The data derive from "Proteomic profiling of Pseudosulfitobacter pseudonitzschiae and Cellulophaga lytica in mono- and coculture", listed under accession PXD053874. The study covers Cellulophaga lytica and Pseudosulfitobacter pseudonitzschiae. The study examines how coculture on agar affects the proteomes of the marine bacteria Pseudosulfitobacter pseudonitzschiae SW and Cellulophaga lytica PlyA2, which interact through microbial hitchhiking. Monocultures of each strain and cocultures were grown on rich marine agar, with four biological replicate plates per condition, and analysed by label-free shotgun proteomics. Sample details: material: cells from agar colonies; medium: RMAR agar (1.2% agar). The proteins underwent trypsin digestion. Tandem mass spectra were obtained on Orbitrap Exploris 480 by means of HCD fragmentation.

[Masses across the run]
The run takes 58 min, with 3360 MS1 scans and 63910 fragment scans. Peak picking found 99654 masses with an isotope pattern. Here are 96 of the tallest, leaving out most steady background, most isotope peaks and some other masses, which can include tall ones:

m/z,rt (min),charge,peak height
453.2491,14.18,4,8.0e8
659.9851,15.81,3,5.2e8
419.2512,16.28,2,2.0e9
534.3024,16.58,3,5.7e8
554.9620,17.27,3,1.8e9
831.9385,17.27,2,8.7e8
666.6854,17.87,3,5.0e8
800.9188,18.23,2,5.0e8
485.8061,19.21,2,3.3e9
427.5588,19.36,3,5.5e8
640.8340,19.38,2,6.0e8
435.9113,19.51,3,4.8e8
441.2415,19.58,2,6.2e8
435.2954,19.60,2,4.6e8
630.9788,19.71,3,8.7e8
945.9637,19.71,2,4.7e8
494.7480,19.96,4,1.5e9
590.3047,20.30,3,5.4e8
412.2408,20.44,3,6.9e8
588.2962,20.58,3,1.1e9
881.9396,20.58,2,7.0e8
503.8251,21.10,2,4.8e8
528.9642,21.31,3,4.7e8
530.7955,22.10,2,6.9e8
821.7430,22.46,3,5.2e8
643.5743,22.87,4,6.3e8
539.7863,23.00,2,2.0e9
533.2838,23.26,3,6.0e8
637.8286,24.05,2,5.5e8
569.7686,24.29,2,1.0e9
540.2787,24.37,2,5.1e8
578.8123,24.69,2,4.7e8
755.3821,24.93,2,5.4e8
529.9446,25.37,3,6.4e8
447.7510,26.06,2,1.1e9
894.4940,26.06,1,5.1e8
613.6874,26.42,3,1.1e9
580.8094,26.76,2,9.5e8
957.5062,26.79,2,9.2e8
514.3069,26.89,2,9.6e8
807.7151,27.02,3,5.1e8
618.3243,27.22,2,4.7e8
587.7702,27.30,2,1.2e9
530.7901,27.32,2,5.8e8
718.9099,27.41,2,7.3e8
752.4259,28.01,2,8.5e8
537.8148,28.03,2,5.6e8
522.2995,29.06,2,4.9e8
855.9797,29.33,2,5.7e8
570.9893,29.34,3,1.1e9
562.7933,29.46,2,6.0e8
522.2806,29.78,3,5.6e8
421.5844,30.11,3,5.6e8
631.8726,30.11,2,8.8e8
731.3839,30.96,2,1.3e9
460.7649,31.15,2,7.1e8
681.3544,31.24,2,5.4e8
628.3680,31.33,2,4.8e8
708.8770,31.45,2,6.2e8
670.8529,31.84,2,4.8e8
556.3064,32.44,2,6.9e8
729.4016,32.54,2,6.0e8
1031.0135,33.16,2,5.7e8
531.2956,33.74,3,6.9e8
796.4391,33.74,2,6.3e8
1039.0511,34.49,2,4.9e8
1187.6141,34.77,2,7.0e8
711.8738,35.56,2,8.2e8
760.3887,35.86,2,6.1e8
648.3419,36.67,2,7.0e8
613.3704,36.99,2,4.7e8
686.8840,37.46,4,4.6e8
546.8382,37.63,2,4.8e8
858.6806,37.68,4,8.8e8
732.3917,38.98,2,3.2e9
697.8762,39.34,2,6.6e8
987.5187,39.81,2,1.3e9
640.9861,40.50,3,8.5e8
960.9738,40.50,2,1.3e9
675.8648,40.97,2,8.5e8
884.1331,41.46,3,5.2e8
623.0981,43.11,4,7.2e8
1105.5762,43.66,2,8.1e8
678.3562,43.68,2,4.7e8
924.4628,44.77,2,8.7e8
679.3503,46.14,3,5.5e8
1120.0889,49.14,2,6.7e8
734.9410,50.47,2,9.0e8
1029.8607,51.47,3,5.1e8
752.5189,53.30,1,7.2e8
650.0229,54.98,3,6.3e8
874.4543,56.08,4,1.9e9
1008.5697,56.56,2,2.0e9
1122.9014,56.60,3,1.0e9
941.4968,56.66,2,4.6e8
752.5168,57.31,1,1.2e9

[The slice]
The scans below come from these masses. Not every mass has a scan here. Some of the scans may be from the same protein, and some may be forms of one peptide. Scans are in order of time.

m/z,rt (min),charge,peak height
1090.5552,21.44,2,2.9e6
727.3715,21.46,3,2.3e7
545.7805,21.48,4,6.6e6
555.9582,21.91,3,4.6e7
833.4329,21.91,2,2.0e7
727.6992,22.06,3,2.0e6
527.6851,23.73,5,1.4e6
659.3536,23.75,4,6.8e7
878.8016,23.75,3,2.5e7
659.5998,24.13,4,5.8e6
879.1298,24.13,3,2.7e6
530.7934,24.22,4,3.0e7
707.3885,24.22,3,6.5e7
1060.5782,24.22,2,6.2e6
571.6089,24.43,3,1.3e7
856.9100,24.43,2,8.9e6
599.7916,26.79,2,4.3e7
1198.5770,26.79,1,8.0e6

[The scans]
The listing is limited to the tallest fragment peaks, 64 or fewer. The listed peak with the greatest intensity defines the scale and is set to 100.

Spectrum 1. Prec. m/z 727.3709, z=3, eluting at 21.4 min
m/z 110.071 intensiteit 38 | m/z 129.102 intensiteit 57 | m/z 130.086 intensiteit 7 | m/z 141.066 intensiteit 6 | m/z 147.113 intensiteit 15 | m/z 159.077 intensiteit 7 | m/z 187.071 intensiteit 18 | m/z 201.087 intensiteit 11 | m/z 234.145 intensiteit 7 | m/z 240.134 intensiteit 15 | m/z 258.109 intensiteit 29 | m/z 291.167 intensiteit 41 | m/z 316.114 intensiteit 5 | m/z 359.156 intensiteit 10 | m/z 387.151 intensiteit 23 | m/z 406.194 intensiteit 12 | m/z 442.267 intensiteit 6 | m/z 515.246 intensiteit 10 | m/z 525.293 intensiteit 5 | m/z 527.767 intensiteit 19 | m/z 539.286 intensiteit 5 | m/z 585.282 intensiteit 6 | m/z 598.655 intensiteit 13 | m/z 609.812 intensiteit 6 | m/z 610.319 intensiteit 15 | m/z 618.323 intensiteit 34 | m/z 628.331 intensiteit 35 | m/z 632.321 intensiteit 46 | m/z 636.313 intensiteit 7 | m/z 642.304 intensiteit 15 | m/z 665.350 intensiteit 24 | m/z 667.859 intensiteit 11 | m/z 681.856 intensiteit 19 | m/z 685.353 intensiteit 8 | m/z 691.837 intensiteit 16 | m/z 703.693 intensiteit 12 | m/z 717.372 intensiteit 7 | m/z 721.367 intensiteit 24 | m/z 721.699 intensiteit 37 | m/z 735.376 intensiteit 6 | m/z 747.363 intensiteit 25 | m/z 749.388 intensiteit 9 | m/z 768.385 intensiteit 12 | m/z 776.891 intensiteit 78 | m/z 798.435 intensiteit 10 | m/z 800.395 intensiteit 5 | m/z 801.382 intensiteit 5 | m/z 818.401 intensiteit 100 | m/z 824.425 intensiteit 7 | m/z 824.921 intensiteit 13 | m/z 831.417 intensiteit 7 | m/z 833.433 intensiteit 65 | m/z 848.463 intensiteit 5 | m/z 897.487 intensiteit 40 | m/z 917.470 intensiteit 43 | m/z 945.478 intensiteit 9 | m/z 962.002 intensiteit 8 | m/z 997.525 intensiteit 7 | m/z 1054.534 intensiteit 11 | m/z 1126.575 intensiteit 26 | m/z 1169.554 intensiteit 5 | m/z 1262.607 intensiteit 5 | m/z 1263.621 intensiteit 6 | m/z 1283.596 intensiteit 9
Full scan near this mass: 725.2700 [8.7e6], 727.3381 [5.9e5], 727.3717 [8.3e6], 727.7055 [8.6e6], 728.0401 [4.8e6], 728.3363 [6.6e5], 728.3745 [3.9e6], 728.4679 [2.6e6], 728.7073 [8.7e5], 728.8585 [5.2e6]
Call: ADAEKLGLVNDHVANGGLDGSK
Posterior probability: 99%
Source protein: 4Fe-4S ferredoxin iron-sulfur binding domain-containing protein (Celly_1857, F0RCI3)
Assignments:
147.113  y1
234.145  y2
291.167  y3
406.194  y4
747.363  y8
818.401  y9
917.470  y10
1054.534  y11
527.767  y11 2+
1169.554  y12
585.282  y12 2+
1283.596  y13
642.304  y13 2+
691.837  y14 2+
776.891  y16 2+
833.433  y17 2+
962.002  y19 2+
997.525  y20 2+
665.350  y20 3+
703.693  y21 3+
187.071  b2
258.109  b3
387.151  b4
515.246  b5
628.331  b6
685.353  b7
798.435  b8
1126.575  b11
632.321  b12 2+
681.856  b13 2+
717.372  b14 2+
831.417  b17 2+
945.478  b19 2+
129.102  y1-H2O
130.086  y1-NH3
800.395  y9-H2O
801.382  y9-NH3
824.425  y17-H2O 2+
824.921  y17-NH3 2+
610.319  b6-H2O
159.077  a2
359.156  a4
721.367  precursor-H2O 3+
721.699  precursor-NH3 3+
201.087  int(AE)
316.114  int(DAE)
442.267  int(AEKL)
110.071  Imm-H

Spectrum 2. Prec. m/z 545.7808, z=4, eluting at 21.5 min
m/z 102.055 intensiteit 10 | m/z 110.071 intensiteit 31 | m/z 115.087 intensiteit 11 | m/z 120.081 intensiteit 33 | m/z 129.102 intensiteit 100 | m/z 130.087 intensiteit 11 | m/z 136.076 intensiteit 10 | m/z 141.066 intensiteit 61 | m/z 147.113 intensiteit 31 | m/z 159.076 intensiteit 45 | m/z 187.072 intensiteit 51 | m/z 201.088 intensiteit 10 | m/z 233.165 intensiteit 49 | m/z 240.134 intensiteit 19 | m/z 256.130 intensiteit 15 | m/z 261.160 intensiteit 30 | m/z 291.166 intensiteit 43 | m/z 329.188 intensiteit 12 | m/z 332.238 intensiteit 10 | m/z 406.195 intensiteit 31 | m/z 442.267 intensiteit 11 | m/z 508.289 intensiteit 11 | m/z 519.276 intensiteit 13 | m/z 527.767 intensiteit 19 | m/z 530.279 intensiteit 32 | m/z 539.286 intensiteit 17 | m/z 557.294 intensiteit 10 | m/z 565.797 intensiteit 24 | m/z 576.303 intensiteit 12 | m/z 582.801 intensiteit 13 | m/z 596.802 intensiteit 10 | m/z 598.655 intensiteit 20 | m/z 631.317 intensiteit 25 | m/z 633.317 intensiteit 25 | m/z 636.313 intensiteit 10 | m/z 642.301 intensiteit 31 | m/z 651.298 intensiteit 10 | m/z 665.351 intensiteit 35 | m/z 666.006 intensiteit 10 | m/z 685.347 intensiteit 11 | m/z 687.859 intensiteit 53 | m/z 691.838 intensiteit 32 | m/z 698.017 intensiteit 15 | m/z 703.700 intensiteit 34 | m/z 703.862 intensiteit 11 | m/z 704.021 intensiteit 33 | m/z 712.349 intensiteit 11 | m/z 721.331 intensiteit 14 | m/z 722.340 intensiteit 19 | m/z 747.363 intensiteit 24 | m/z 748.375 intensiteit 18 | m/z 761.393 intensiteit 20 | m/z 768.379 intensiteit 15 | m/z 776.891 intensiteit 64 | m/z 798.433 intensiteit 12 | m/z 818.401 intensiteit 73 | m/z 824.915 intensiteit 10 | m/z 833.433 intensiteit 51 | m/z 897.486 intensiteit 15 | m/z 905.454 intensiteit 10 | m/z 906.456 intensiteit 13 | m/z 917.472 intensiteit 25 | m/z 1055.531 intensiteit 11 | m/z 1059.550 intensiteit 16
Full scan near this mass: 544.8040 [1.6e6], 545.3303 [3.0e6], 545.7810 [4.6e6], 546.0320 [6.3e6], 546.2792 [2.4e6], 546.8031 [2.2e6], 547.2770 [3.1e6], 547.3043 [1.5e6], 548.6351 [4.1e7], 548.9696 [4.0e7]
Same neutral mass as scan 1, at another charge and at about the same time. The peaks in common include scan 1's y10, y11 2+, y13 2+, y14 2+, y16 2+, y17 2+, y20 3+ and y21 3+.
Call: ADAEKLGLVNDHVANGGLDGSK
Posterior probability: 99%
Source protein: 4Fe-4S ferredoxin iron-sulfur binding domain-containing protein (Celly_1857, F0RCI3)
Assignments:
147.113  y1
291.166  y3
406.195  y4
519.276  y5
576.303  y6
633.317  y7
747.363  y8
818.401  y9
917.472  y10
527.767  y11 2+
642.301  y13 2+
691.838  y14 2+
748.375  y15 2+
776.891  y16 2+
833.433  y17 2+
897.486  y18 2+
598.655  y18 3+
665.351  y20 3+
703.700  y21 3+
187.072  b2
685.347  b7
798.433  b8
129.102  y1-H2O
130.087  y1-NH3
768.379  y16-NH3 2+
824.915  y17-NH3 2+
159.076  a2
201.088  int(AE)
442.267  int(AEKL)
102.055  Imm-E
110.071  Imm-H

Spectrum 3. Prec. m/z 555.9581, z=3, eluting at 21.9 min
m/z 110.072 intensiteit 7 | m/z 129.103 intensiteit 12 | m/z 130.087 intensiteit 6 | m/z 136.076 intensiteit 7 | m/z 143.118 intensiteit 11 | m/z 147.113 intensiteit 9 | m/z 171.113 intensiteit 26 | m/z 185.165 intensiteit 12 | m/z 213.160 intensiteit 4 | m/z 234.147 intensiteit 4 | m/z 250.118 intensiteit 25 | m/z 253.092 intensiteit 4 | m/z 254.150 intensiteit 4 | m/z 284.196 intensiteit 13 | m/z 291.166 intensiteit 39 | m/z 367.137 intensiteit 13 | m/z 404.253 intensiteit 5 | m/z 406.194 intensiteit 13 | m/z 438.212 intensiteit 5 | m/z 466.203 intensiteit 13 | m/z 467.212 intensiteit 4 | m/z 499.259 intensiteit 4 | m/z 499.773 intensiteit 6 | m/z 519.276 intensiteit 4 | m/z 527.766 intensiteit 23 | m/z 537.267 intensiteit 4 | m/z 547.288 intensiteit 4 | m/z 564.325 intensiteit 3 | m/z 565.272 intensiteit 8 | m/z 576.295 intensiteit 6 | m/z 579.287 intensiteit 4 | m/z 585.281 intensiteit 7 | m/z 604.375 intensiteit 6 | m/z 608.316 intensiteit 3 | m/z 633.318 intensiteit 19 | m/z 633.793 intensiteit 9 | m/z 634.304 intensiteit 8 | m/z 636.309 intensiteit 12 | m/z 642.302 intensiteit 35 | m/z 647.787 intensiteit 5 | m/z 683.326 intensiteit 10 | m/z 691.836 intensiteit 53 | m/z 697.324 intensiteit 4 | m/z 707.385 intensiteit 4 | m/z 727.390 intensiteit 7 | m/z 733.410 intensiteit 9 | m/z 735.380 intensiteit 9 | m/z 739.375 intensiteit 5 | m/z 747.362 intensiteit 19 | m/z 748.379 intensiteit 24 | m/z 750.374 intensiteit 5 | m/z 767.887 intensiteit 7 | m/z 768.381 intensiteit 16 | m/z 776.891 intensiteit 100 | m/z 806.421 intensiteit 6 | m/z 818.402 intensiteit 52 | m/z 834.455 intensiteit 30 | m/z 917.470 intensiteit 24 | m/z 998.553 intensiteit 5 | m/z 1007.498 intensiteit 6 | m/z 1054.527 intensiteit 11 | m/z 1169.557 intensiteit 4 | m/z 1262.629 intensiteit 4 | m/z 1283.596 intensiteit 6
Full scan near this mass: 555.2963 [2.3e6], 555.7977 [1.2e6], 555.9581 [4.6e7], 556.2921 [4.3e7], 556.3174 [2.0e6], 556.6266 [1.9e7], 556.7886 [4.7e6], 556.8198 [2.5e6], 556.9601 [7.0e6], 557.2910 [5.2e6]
Compared with scan 1, the neutral mass is about 514.24 Da lighter. Shared peaks include scan 1's y11, y11 2+, y12, y12 2+, y13, y13 2+, y14 2+ and y16 2+. Shifted by that mass: that scan's b7 to 171.113 (b2 here), b8 to 284.196 (b3 here).
Call: LGLVNDHVANGGLDGSK
Posterior probability: 99%
Source protein: 4Fe-4S ferredoxin iron-sulfur binding domain-containing protein (Celly_1857, F0RCI3)
Assignments:
147.113  y1
234.147  y2
291.166  y3
406.194  y4
519.276  y5
576.295  y6
633.318  y7
747.362  y8
818.402  y9
917.470  y10
1054.527  y11
527.766  y11 2+
1169.557  y12
585.281  y12 2+
1283.596  y13
642.302  y13 2+
691.836  y14 2+
748.379  y15 2+
776.891  y16 2+
171.113  b2
284.196  b3
129.103  y1-H2O
130.087  y1-NH3
633.793  y13-NH3 2+
683.326  y14-NH3 2+
739.375  y15-H2O 2+
767.887  y16-H2O 2+
768.381  y16-NH3 2+
537.267  b11-NH3 2+
143.118  a2
185.165  int(LV-CO)
213.160  int(LV)
253.092  int(DH)
367.137  int(NDH)
466.203  int(VNDH)
110.072  Imm-H

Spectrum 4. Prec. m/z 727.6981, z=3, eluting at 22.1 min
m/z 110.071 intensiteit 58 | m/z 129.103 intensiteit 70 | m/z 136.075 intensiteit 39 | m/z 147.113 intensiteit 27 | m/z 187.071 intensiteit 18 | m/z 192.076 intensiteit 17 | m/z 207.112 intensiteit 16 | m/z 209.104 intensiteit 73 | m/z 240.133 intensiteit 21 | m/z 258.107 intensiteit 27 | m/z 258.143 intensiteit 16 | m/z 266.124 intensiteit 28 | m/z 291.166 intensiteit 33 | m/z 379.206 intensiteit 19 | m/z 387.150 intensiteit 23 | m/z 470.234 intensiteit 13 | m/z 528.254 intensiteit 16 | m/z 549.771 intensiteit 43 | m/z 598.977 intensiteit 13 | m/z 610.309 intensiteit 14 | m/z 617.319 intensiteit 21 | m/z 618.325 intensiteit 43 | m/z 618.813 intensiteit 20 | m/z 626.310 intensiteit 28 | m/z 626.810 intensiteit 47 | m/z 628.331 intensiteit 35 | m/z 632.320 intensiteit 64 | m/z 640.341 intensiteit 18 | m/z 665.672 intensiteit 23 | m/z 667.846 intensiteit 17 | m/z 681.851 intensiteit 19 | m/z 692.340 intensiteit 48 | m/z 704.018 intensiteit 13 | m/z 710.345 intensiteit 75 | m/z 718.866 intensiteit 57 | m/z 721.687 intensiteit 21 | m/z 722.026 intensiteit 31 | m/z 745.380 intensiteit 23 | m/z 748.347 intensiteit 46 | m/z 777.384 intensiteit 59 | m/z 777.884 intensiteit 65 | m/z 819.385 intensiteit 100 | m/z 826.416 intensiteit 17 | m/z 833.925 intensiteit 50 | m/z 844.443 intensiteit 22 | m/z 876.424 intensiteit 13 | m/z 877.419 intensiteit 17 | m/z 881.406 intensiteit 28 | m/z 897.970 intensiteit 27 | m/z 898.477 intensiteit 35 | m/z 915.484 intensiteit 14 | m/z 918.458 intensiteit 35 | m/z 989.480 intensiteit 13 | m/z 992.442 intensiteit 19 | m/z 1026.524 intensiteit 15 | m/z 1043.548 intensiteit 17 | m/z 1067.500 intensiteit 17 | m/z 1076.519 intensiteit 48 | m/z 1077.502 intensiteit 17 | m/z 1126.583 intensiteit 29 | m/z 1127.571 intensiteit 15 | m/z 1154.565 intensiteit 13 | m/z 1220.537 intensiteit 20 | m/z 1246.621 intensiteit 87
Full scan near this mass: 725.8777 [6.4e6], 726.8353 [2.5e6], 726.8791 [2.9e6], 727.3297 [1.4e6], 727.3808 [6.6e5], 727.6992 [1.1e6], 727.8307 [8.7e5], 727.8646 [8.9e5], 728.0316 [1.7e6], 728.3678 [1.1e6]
Compared with scan 2, this peptide measures about 0.98 Da heavier. Recurring here: scan 2's b2, y1 and y3. Shifted by that mass, divided by the ion's charge: that scan's y8 to 748.347, y9 to 819.385, y10 to 918.458, y11 2+ to 528.254, y14 2+ to 692.340.
Call: ADAEKLGLVNDHVAN[Deamidated]GGLDGSK
Posterior probability: 85%
Source protein: 4Fe-4S ferredoxin iron-sulfur binding domain-containing protein (Celly_1857, F0RCI3)
Assignments:
147.113  y1
291.166  y3
748.347  y8
819.385  y9
918.458  y10
528.254  y11 2+
692.340  y14 2+
777.384  y16 2+
833.925  y17 2+
897.970  y18 2+
665.672  y20 3+
704.018  y21 3+
187.071  b2
258.107  b3
387.150  b4
628.331  b6
1126.583  b11
632.320  b12 2+
681.851  b13 2+
129.103  y1-H2O
1246.621  b12-NH3
721.687  precursor-H2O 3+
722.026  precursor-NH3 3+
240.133  int(EK-H2O)
258.143  int(EK)
110.071  Imm-H
777.884  y16 2+ isotope
898.477  y18 2+ isotope

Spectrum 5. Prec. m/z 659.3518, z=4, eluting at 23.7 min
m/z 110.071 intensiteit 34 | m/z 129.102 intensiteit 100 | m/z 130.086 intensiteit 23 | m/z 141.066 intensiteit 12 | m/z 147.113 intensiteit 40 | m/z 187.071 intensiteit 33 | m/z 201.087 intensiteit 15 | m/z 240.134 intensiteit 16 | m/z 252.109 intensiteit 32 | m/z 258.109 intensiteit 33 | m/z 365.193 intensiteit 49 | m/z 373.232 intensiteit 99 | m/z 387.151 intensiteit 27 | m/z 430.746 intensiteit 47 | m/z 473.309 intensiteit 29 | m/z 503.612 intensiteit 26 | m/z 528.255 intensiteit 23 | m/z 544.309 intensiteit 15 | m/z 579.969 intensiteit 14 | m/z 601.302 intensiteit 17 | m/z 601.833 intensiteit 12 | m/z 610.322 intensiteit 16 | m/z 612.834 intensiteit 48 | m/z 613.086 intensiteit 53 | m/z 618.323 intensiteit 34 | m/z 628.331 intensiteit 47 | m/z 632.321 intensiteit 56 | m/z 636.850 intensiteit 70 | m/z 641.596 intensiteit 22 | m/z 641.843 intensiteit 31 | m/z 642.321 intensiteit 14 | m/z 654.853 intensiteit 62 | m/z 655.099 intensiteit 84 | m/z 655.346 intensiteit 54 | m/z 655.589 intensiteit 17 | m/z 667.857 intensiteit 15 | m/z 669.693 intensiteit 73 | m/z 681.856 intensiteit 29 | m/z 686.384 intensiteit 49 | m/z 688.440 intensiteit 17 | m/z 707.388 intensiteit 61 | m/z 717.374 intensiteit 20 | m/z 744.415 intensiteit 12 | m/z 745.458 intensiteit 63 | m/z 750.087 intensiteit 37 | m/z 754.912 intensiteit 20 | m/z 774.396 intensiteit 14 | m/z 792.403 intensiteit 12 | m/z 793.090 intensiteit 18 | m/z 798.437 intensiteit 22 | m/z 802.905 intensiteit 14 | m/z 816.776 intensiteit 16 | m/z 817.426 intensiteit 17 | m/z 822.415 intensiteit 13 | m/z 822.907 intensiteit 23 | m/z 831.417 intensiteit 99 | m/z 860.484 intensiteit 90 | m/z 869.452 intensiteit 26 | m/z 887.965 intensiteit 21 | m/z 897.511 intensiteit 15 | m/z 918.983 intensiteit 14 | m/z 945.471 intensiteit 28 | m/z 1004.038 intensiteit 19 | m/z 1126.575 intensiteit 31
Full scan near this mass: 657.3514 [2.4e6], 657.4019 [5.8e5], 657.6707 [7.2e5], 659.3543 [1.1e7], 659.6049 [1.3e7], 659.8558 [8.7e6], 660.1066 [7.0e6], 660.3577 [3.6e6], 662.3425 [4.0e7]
Relative to scan 2, the neutral mass is about 454.28 Da heavier. Recurring here: scan 2's b2, b8 and y1. Shifted by that mass, divided by the ion's charge: scan 2's y3 to 745.458 (y7 here), y4 to 860.484 (y8 here), y11 2+ to 754.912 (y15 2+ here), y13 2+ to 869.452 (y17 2+ here), y14 2+ to 918.983 (y18 2+ here).
Call: ADAEKLGLVNDHVANGGLDGSKVNLK
Posterior probability: 99%
Source protein: 4Fe-4S ferredoxin iron-sulfur binding domain-containing protein (Celly_1857, F0RCI3)
Assignments:
147.113  y1
473.309  y4
688.440  y6
745.458  y7
373.232  y7 2+
860.484  y8
430.746  y8 2+
544.309  y11 2+
636.850  y13 2+
686.384  y14 2+
754.912  y15 2+
503.612  y15 3+
869.452  y17 2+
579.969  y17 3+
918.983  y18 2+
1004.038  y20 2+
669.693  y20 3+
707.388  y21 3+
750.087  y22 3+
816.776  y24 3+
612.834  y24 4+
641.596  y25 4+
187.071  b2
258.109  b3
387.151  b4
628.331  b6
798.437  b8
897.511  b9
1126.575  b11
632.321  b12 2+
681.856  b13 2+
717.374  b14 2+
774.396  b15 2+
802.905  b16 2+
831.417  b17 2+
887.965  b18 2+
945.471  b19 2+
792.403  b24 3+
129.102  y1-H2O
130.086  y1-NH3
610.322  b6-H2O
822.415  b17-H2O 2+
822.907  b17-NH3 2+
654.853  precursor-H2O 4+
655.099  precursor-NH3 4+
201.087  int(AE)
110.071  Imm-H
613.086  y24 4+ isotope
641.843  y25 4+ isotope
655.346  precursor-NH3 4+ isotope

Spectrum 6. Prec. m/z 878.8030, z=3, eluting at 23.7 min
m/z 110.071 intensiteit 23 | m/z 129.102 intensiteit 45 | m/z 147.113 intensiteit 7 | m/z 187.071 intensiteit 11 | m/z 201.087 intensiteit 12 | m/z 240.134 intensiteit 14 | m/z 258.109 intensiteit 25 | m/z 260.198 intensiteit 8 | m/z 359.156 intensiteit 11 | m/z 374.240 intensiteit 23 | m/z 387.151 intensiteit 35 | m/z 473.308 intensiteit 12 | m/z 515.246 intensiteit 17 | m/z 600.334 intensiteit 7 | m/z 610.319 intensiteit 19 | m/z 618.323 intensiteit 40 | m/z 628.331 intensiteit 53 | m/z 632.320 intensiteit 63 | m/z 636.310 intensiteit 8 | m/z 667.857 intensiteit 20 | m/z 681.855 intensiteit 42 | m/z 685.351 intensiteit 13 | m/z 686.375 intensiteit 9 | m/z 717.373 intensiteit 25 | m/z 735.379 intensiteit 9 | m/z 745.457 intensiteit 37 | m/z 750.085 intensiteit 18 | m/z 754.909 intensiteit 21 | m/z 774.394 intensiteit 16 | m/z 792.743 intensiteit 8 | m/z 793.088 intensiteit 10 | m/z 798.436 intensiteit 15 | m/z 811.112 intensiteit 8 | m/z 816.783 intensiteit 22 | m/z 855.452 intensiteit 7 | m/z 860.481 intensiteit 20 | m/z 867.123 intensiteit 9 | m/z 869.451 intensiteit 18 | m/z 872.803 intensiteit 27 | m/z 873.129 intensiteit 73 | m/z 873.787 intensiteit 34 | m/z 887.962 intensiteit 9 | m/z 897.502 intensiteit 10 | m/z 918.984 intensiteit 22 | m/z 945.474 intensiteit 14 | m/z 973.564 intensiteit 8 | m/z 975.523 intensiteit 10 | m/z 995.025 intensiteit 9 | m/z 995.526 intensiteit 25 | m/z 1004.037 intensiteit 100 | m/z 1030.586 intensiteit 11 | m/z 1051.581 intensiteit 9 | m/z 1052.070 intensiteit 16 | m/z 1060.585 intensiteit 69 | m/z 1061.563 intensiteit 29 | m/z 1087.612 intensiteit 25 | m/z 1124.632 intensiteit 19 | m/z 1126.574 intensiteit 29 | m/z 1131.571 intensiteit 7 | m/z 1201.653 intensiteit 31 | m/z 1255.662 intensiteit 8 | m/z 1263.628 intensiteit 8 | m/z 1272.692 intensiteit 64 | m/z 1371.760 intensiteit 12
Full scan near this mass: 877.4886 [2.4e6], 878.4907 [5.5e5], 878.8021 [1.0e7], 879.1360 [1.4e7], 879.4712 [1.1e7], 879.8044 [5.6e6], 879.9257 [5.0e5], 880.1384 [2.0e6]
The same neutral mass as scan 5, at another charge and at about the same time. Shared peaks include scan 5's y4, y7, y8, y15 2+, y17 2+, y18 2+, y20 2+ and y24 3+.
Call: ADAEKLGLVNDHVANGGLDGSKVNLK
Posterior probability: 99%
Source protein: 4Fe-4S ferredoxin iron-sulfur binding domain-containing protein (Celly_1857, F0RCI3)
Assignments:
147.113  y1
260.198  y2
374.240  y3
473.308  y4
745.457  y7
860.481  y8
973.564  y9
1030.586  y10
1087.612  y11
1201.653  y12
1272.692  y13
1371.760  y14
754.909  y15 2+
869.451  y17 2+
918.984  y18 2+
975.523  y19 2+
1004.037  y20 2+
1060.585  y21 2+
1124.632  y22 2+
816.783  y24 3+
187.071  b2
258.109  b3
387.151  b4
515.246  b5
628.331  b6
685.351  b7
798.436  b8
897.502  b9
1126.574  b11
1263.628  b12
632.320  b12 2+
681.855  b13 2+
717.373  b14 2+
774.394  b15 2+
887.962  b18 2+
945.474  b19 2+
129.102  y1-H2O
1255.662  y13-NH3
995.025  y20-H2O 2+
995.526  y20-NH3 2+
1051.581  y21-H2O 2+
1052.070  y21-NH3 2+
610.319  b6-H2O
359.156  a4
600.334  a6
872.803  precursor-H2O 3+
873.129  precursor-NH3 3+
201.087  int(AE)
110.071  Imm-H

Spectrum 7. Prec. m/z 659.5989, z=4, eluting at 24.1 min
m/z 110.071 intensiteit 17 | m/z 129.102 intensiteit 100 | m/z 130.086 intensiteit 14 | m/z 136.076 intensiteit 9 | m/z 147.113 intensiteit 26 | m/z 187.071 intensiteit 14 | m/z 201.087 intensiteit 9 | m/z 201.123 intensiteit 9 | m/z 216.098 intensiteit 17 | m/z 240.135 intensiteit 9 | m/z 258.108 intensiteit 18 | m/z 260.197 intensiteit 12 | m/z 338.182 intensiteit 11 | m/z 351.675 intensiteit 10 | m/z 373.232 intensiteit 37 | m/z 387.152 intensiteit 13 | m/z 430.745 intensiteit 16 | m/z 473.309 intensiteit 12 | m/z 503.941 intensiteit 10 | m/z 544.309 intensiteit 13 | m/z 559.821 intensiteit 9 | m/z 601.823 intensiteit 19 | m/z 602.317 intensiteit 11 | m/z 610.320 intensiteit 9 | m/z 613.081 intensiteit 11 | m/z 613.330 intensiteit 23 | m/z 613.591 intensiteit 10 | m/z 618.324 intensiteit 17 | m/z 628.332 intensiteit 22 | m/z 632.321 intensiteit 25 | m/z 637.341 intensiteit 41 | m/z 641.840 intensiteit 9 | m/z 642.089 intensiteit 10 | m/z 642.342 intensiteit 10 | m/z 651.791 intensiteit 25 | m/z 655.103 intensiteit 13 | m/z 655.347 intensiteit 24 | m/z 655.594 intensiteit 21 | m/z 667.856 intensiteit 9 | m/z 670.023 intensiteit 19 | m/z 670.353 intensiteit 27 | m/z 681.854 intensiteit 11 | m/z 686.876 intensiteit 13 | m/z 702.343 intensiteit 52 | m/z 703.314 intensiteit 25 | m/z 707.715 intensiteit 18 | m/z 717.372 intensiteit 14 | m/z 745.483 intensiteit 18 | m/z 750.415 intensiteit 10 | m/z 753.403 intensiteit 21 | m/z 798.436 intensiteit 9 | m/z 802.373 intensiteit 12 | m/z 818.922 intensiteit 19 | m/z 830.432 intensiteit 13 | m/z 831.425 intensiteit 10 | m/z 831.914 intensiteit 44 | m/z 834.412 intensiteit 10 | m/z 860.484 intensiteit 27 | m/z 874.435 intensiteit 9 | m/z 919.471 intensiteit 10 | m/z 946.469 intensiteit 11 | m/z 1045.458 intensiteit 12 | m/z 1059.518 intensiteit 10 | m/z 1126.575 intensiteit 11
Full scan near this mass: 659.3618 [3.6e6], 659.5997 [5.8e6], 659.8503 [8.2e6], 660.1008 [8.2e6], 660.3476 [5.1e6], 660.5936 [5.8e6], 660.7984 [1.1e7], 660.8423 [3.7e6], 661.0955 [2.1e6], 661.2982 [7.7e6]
Relative to scan 6, the neutral mass is about 0.98 Da heavier. Shared peaks include that scan's b11, b12 2+, b13 2+, b14 2+, y1, y2, y4 and y8. Moved by the same mass, divided by the ion's charge: scan 6's y18 2+ to 919.471.
Call: ADAEKLGLVNDHVAN[Deamidated]GGLDGSKVNLK
Posterior probability: 98%
Source protein: 4Fe-4S ferredoxin iron-sulfur binding domain-containing protein (Celly_1857, F0RCI3)
Assignments:
147.113  y1
260.197  y2
473.309  y4
373.232  y7 2+
860.484  y8
430.745  y8 2+
544.309  y11 2+
601.823  y12 2+
637.341  y13 2+
686.876  y14 2+
503.941  y15 3+
919.471  y18 2+
670.023  y20 3+
707.715  y21 3+
750.415  y22 3+
613.081  y24 4+
641.840  y25 4+
187.071  b2
258.108  b3
387.152  b4
628.332  b6
798.436  b8
1126.575  b11
632.321  b12 2+
681.854  b13 2+
717.372  b14 2+
831.914  b17 2+
830.432  b25 3+
129.102  y1-H2O
130.086  y1-NH3
610.320  b6-H2O
655.103  precursor-H2O 4+
655.347  precursor-NH3 4+
201.087  int(AE)
110.071  Imm-H
613.330  y24 4+ isotope
642.089  y25 4+ isotope
642.342  y25 4+ 2nd isotope
655.594  precursor-NH3 4+ isotope
670.353  y20 3+ isotope

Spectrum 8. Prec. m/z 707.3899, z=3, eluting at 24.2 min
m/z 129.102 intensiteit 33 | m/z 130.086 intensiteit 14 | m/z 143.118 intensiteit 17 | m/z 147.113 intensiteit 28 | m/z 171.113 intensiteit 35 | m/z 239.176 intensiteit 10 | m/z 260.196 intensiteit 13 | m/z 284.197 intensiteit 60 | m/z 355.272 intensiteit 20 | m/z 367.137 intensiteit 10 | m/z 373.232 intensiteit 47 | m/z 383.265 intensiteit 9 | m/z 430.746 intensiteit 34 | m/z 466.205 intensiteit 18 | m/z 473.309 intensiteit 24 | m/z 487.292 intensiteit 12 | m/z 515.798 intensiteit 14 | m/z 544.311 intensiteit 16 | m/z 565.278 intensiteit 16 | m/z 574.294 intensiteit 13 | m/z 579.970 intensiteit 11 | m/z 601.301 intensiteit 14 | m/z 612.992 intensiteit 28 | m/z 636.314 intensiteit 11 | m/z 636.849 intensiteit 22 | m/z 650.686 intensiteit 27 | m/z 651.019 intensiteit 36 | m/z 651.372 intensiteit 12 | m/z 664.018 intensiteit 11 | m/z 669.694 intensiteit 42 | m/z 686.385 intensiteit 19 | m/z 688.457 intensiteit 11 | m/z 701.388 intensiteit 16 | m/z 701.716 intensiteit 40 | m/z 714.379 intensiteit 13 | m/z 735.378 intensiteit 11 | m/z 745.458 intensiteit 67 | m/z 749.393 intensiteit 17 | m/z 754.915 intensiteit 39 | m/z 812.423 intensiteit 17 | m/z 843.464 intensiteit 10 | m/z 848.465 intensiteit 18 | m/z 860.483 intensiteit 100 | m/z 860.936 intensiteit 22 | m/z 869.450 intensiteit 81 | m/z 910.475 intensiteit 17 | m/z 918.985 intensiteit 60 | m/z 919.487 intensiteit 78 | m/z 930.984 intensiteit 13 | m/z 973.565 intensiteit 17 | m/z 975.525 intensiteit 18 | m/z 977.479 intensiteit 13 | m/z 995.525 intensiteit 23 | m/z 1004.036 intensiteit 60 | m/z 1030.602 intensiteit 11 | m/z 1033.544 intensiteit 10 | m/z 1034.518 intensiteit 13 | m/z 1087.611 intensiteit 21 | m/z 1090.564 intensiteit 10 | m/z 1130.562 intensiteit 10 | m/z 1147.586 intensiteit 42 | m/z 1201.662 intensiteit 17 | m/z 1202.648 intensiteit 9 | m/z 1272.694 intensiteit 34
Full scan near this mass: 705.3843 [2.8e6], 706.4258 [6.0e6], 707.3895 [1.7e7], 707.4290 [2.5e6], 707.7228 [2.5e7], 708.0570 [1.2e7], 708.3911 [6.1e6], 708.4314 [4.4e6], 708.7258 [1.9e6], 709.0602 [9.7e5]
Compared with scan 3, the neutral mass is about 454.30 Da heavier. The peaks in common include scan 3's b2, b3 and y1. Shifted by that mass: scan 3's y3 to 745.458 (y7 here), y4 to 860.483 (y8 here), y5 to 973.565 (y9 here), y7 to 1087.611 (y11 here), y8 to 1201.662 (y12 here).
Call: LGLVNDHVANGGLDGSKVNLK
Posterior probability: 99%
Source protein: 4Fe-4S ferredoxin iron-sulfur binding domain-containing protein (Celly_1857, F0RCI3)
Assignments:
147.113  y1
260.196  y2
473.309  y4
745.458  y7
373.232  y7 2+
860.483  y8
430.746  y8 2+
973.565  y9
487.292  y9 2+
515.798  y10 2+
1087.611  y11
544.311  y11 2+
1201.662  y12
1272.694  y13
636.849  y13 2+
686.385  y14 2+
754.915  y15 2+
812.423  y16 2+
869.450  y17 2+
918.985  y18 2+
612.992  y18 3+
975.525  y19 2+
650.686  y19 3+
1004.036  y20 2+
669.694  y20 3+
171.113  b2
284.197  b3
383.265  b4
749.393  b7
848.465  b8
1033.544  b10
1090.564  b11
1147.586  b12
574.294  b12 2+
930.984  b19 2+
129.102  y1-H2O
130.086  y1-NH3
843.464  y8-NH3
860.936  y17-NH3 2+
910.475  y18-NH3 2+
995.525  y20-NH3 2+
1130.562  b12-NH3
143.118  a2
355.272  a4
701.388  precursor-H2O 3+
701.716  precursor-NH3 3+
367.137  int(NDH)
466.205  int(VNDH)
651.019  y19 3+ isotope
919.487  y18 2+ isotope

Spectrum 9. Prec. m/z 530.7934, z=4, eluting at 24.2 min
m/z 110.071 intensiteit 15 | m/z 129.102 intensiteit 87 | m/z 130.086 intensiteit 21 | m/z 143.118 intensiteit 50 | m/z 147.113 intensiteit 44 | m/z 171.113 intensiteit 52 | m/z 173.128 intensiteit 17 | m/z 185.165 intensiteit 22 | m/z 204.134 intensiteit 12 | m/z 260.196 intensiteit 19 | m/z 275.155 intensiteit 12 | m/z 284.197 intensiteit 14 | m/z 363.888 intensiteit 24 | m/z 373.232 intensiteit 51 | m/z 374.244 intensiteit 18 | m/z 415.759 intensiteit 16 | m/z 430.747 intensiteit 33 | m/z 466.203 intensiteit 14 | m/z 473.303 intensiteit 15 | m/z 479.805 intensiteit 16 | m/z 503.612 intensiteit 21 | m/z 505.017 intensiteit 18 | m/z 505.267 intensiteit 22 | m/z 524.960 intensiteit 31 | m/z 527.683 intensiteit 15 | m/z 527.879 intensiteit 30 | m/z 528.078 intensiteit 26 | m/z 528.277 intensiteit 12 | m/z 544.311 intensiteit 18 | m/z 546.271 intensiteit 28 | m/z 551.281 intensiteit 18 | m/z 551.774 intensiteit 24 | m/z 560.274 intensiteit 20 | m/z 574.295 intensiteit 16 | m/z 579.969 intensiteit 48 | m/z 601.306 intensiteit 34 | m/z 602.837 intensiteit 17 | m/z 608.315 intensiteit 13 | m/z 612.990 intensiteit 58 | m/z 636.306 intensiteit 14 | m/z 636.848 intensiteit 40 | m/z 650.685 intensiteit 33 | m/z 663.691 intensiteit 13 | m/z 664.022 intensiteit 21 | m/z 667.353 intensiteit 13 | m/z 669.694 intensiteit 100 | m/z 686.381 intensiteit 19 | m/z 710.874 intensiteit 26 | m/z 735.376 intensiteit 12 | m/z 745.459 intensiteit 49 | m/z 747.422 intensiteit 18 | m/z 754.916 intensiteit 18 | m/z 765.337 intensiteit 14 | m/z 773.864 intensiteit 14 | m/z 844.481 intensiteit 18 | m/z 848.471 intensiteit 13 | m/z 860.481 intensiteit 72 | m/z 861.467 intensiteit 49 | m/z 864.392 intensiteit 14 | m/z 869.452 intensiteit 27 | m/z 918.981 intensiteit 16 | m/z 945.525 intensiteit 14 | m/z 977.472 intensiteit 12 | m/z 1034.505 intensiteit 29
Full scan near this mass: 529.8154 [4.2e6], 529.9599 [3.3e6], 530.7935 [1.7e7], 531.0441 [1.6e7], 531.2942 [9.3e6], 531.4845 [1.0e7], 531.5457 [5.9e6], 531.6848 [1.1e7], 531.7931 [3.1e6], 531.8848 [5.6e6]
The same neutral mass as scan 8, in a different charge state and at about the same time. Recurring here: scan 8's y13 2+, y14 2+, y15 2+, y17 2+, y18 2+, y18 3+, y19 3+ and y20 3+.
Call: LGLVNDHVANGGLDGSKVNLK
Posterior probability: 99%
Source protein: 4Fe-4S ferredoxin iron-sulfur binding domain-containing protein (Celly_1857, F0RCI3)
Assignments:
147.113  y1
260.196  y2
374.244  y3
473.303  y4
745.459  y7
373.232  y7 2+
860.481  y8
430.747  y8 2+
544.311  y11 2+
636.848  y13 2+
686.381  y14 2+
754.916  y15 2+
503.612  y15 3+
869.452  y17 2+
579.969  y17 3+
918.981  y18 2+
612.990  y18 3+
650.685  y19 3+
669.694  y20 3+
171.113  b2
284.197  b3
848.471  b8
574.295  b12 2+
129.102  y1-H2O
130.086  y1-NH3
143.118  a2
466.203  int(VNDH)
110.071  Imm-H

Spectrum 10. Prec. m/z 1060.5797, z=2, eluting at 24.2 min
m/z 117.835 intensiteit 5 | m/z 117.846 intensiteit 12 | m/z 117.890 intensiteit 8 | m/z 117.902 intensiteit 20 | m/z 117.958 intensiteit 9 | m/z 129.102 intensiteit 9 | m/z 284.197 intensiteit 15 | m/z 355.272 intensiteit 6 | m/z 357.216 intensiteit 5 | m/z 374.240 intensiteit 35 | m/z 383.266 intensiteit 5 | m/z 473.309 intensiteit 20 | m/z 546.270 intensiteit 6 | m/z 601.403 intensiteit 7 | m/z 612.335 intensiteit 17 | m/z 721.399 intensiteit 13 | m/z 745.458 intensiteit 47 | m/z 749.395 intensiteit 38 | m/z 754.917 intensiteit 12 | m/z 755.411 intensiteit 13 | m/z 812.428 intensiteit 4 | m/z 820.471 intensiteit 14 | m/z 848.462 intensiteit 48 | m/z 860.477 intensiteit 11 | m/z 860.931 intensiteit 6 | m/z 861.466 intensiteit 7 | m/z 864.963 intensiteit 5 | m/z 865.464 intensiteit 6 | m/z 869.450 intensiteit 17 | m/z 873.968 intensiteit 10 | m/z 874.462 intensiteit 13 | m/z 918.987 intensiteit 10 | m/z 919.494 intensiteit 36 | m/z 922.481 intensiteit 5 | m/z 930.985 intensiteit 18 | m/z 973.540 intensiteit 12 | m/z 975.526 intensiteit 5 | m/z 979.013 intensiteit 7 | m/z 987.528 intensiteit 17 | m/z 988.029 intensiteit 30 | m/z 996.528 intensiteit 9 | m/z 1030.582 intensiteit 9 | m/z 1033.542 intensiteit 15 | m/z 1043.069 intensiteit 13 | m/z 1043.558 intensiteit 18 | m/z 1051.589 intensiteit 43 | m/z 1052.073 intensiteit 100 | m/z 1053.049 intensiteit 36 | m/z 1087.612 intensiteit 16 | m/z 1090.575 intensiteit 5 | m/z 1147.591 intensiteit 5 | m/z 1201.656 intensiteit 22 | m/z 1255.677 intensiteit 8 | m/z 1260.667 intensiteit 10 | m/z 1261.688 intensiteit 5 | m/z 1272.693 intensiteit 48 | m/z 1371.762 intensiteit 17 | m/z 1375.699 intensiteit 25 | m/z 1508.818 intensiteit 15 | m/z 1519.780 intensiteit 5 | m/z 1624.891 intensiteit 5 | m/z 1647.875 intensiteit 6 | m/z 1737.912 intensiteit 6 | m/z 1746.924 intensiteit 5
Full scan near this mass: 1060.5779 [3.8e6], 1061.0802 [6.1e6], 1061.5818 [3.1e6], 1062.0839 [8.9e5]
Same neutral mass as scan 9, in a different charge state and at about the same time. Shared peaks include scan 9's b8, y3, y4, y7, y8, y15 2+, y17 2+ and y18 2+.
Call: LGLVNDHVANGGLDGSKVNLK
Posterior probability: 99%
Source protein: 4Fe-4S ferredoxin iron-sulfur binding domain-containing protein (Celly_1857, F0RCI3)
Assignments:
374.240  y3
473.309  y4
601.403  y5
745.458  y7
860.477  y8
1030.582  y10
1087.612  y11
1201.656  y12
1272.693  y13
1371.762  y14
1508.818  y15
754.917  y15 2+
812.428  y16 2+
1737.912  y17
869.450  y17 2+
918.987  y18 2+
975.526  y19 2+
284.197  b3
383.266  b4
612.335  b6
749.395  b7
848.462  b8
919.494  b9
1033.542  b10
1090.575  b11
1147.591  b12
1260.667  b13
1375.699  b14
1746.924  b18
873.968  b18 2+
930.985  b19 2+
987.528  b20 2+
129.102  y1-H2O
357.216  y3-NH3
1255.677  y13-NH3
860.931  y17-NH3 2+
864.963  b18-H2O 2+
922.481  b19-NH3 2+
979.013  b20-NH3 2+
355.272  a4
721.399  a7
820.471  a8
1052.073  precursor-NH3 2+
865.464  b18-H2O 2+ isotope
874.462  b18 2+ isotope
988.029  b20 2+ isotope

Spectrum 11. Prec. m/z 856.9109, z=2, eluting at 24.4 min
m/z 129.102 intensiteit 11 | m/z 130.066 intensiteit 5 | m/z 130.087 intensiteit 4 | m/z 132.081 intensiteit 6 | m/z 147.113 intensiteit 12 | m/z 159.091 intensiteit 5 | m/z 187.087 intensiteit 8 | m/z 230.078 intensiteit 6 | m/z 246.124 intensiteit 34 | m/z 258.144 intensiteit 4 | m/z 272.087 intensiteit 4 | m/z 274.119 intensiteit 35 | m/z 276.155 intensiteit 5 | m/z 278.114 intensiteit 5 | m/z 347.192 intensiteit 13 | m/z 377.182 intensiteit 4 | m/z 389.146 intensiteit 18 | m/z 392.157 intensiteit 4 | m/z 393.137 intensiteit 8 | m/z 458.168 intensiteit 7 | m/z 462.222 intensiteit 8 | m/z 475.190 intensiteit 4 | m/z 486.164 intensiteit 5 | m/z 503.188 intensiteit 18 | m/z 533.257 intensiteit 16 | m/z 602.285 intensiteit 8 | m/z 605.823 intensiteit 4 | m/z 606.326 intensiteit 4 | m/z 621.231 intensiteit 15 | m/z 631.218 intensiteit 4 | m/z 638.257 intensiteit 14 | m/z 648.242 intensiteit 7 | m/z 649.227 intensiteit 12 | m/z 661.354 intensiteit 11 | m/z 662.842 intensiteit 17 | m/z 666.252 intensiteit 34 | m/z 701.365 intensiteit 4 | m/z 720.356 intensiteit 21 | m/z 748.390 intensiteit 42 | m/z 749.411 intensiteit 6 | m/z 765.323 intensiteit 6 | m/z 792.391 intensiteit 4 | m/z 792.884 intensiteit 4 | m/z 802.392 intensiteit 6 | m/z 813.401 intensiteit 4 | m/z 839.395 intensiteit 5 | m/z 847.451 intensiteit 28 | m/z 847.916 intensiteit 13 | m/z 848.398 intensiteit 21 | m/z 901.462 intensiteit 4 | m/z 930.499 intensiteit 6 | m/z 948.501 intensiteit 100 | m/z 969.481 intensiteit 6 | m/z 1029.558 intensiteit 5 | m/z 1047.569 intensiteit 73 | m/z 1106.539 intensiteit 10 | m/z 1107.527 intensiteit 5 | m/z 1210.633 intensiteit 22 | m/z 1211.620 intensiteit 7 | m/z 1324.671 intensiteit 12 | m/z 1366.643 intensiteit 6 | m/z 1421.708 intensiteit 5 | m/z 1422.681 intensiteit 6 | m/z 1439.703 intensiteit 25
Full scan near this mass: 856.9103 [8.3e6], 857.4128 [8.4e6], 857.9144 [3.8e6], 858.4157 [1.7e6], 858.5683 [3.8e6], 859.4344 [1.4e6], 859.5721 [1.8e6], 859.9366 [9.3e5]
Call: SWDNYVTVSKADAEK
Posterior probability: 99%
Source protein: 4Fe-4S ferredoxin iron-sulfur binding domain-containing protein (Celly_1857, F0RCI3)
Assignments:
147.113  y1
276.155  y2
347.192  y3
462.222  y4
533.257  y5
661.354  y6
748.390  y7
847.451  y8
948.501  y9
1047.569  y10
1210.633  y11
605.823  y11 2+
1324.671  y12
662.842  y12 2+
1439.703  y13
720.356  y13 2+
813.401  y14 2+
274.119  b2
389.146  b3
503.188  b4
666.252  b5
765.323  b6
129.102  y1-H2O
130.087  y1-NH3
258.144  y2-H2O
1029.558  y10-H2O
1422.681  y13-NH3
486.164  b4-NH3
648.242  b5-H2O
649.227  b5-NH3
246.124  a2
638.257  a5
848.398  precursor-NH3 2+
230.078  int(DN)
278.114  int(NY)
377.182  int(NYV)
159.091  Imm-W
606.326  y11 2+ isotope

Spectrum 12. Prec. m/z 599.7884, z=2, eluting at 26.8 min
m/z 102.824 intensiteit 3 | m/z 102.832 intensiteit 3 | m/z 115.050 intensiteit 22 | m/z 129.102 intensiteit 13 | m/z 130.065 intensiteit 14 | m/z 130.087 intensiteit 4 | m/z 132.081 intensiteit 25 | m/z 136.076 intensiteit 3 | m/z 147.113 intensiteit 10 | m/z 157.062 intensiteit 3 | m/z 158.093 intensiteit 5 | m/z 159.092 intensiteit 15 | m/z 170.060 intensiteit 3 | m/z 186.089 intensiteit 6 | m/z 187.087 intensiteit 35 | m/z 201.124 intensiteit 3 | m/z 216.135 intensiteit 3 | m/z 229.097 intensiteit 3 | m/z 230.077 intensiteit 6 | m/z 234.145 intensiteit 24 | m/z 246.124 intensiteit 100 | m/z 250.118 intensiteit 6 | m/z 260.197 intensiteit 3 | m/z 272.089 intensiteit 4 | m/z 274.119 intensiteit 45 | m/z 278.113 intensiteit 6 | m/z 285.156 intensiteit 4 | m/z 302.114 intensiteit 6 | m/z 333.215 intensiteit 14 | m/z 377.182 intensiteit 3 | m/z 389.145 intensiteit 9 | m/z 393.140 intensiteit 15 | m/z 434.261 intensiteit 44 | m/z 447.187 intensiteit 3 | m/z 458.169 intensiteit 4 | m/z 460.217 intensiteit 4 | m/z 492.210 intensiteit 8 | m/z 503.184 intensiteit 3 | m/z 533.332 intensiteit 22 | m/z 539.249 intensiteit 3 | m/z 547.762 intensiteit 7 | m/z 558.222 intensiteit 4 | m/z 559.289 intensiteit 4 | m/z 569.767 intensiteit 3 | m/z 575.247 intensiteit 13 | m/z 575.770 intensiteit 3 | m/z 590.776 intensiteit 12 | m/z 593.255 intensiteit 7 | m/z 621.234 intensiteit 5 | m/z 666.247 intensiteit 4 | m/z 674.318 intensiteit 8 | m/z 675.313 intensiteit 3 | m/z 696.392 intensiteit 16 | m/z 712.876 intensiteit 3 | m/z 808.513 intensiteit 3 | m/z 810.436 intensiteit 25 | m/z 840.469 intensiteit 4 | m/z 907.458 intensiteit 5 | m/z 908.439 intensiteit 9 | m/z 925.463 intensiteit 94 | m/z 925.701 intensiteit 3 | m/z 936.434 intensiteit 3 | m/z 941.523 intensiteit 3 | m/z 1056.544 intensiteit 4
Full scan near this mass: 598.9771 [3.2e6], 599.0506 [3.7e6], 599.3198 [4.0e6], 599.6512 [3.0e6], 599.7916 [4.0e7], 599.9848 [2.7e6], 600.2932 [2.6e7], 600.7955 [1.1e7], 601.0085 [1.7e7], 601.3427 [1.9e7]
Relative to scan 11, the neutral mass is about 514.24 Da lighter. Recurring here: that scan's b2, b3, b4, b5 and y1. Shifted by that mass: scan 11's y7 to 234.145 (y2 here), y8 to 333.215 (y3 here), y9 to 434.261 (y4 here), y10 to 533.332 (y5 here), y11 to 696.392 (y6 here).
Call: SWDNYVTVSK
Posterior probability: 90%
Source protein: 4Fe-4S ferredoxin iron-sulfur binding domain-containing protein (Celly_1857, F0RCI3)
Assignments:
147.113  y1
234.145  y2
333.215  y3
434.261  y4
533.332  y5
696.392  y6
810.436  y7
925.463  y8
274.119  b2
389.145  b3
503.184  b4
666.247  b5
129.102  y1-H2O
130.087  y1-NH3
216.135  y2-H2O
907.458  y8-H2O
908.439  y8-NH3
547.762  y9-NH3 2+
246.124  a2
201.124  int(VT)
230.077  int(DN)
250.118  int(NY-CO)
278.113  int(NY)
302.114  int(WD)
377.182  int(NYV)
393.140  int(DNY)
492.210  int(DNYV)
136.076  Imm-Y
159.092  Imm-W

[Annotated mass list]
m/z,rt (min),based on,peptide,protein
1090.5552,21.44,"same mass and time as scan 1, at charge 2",ADAEKLGLVNDHVANGGLDGSK,4Fe-4S ferredoxin iron-sulfur binding domain-containing protein (F0RCI3)
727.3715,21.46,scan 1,ADAEKLGLVNDHVANGGLDGSK,4Fe-4S ferredoxin iron-sulfur binding domain-containing protein (F0RCI3)
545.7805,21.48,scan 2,ADAEKLGLVNDHVANGGLDGSK,4Fe-4S ferredoxin iron-sulfur binding domain-containing protein (F0RCI3)
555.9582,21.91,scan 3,LGLVNDHVANGGLDGSK,4Fe-4S ferredoxin iron-sulfur binding domain-containing protein (F0RCI3)
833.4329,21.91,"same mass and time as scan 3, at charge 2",LGLVNDHVANGGLDGSK,4Fe-4S ferredoxin iron-sulfur binding domain-containing protein (F0RCI3)
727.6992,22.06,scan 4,ADAEKLGLVNDHVAN[Deamidated]GGLDGSK,4Fe-4S ferredoxin iron-sulfur binding domain-containing protein (F0RCI3)
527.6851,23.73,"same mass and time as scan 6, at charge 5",ADAEKLGLVNDHVANGGLDGSKVNLK,4Fe-4S ferredoxin iron-sulfur binding domain-containing protein (F0RCI3)
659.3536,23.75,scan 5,ADAEKLGLVNDHVANGGLDGSKVNLK,4Fe-4S ferredoxin iron-sulfur binding domain-containing protein (F0RCI3)
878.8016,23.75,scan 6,ADAEKLGLVNDHVANGGLDGSKVNLK,4Fe-4S ferredoxin iron-sulfur binding domain-containing protein (F0RCI3)
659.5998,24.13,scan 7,ADAEKLGLVNDHVAN[Deamidated]GGLDGSKVNLK,4Fe-4S ferredoxin iron-sulfur binding domain-containing protein (F0RCI3)
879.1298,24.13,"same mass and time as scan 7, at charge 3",ADAEKLGLVNDHVAN[Deamidated]GGLDGSKVNLK,4Fe-4S ferredoxin iron-sulfur binding domain-containing protein (F0RCI3)
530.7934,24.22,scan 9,LGLVNDHVANGGLDGSKVNLK,4Fe-4S ferredoxin iron-sulfur binding domain-containing protein (F0RCI3)
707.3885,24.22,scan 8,LGLVNDHVANGGLDGSKVNLK,4Fe-4S ferredoxin iron-sulfur binding domain-containing protein (F0RCI3)
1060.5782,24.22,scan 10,LGLVNDHVANGGLDGSKVNLK,4Fe-4S ferredoxin iron-sulfur binding domain-containing protein (F0RCI3)
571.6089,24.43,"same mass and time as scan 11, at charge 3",SWDNYVTVSKADAEK,4Fe-4S ferredoxin iron-sulfur binding domain-containing protein (F0RCI3)
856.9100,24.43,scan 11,SWDNYVTVSKADAEK,4Fe-4S ferredoxin iron-sulfur binding domain-containing protein (F0RCI3)
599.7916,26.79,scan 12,SWDNYVTVSK,4Fe-4S ferredoxin iron-sulfur binding domain-containing protein (F0RCI3)
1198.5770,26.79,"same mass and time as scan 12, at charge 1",SWDNYVTVSK,4Fe-4S ferredoxin iron-sulfur binding domain-containing protein (F0RCI3)

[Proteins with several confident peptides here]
- Scans 1, 2, 3, 4, 5, 6, 7, 8, 9, 10, 11 and 12: 6 peptides of 4Fe-4S ferredoxin iron-sulfur binding domain-containing protein (Celly_1857, F0RCI3). These scans cover residues 605-640 of its 1041 residues.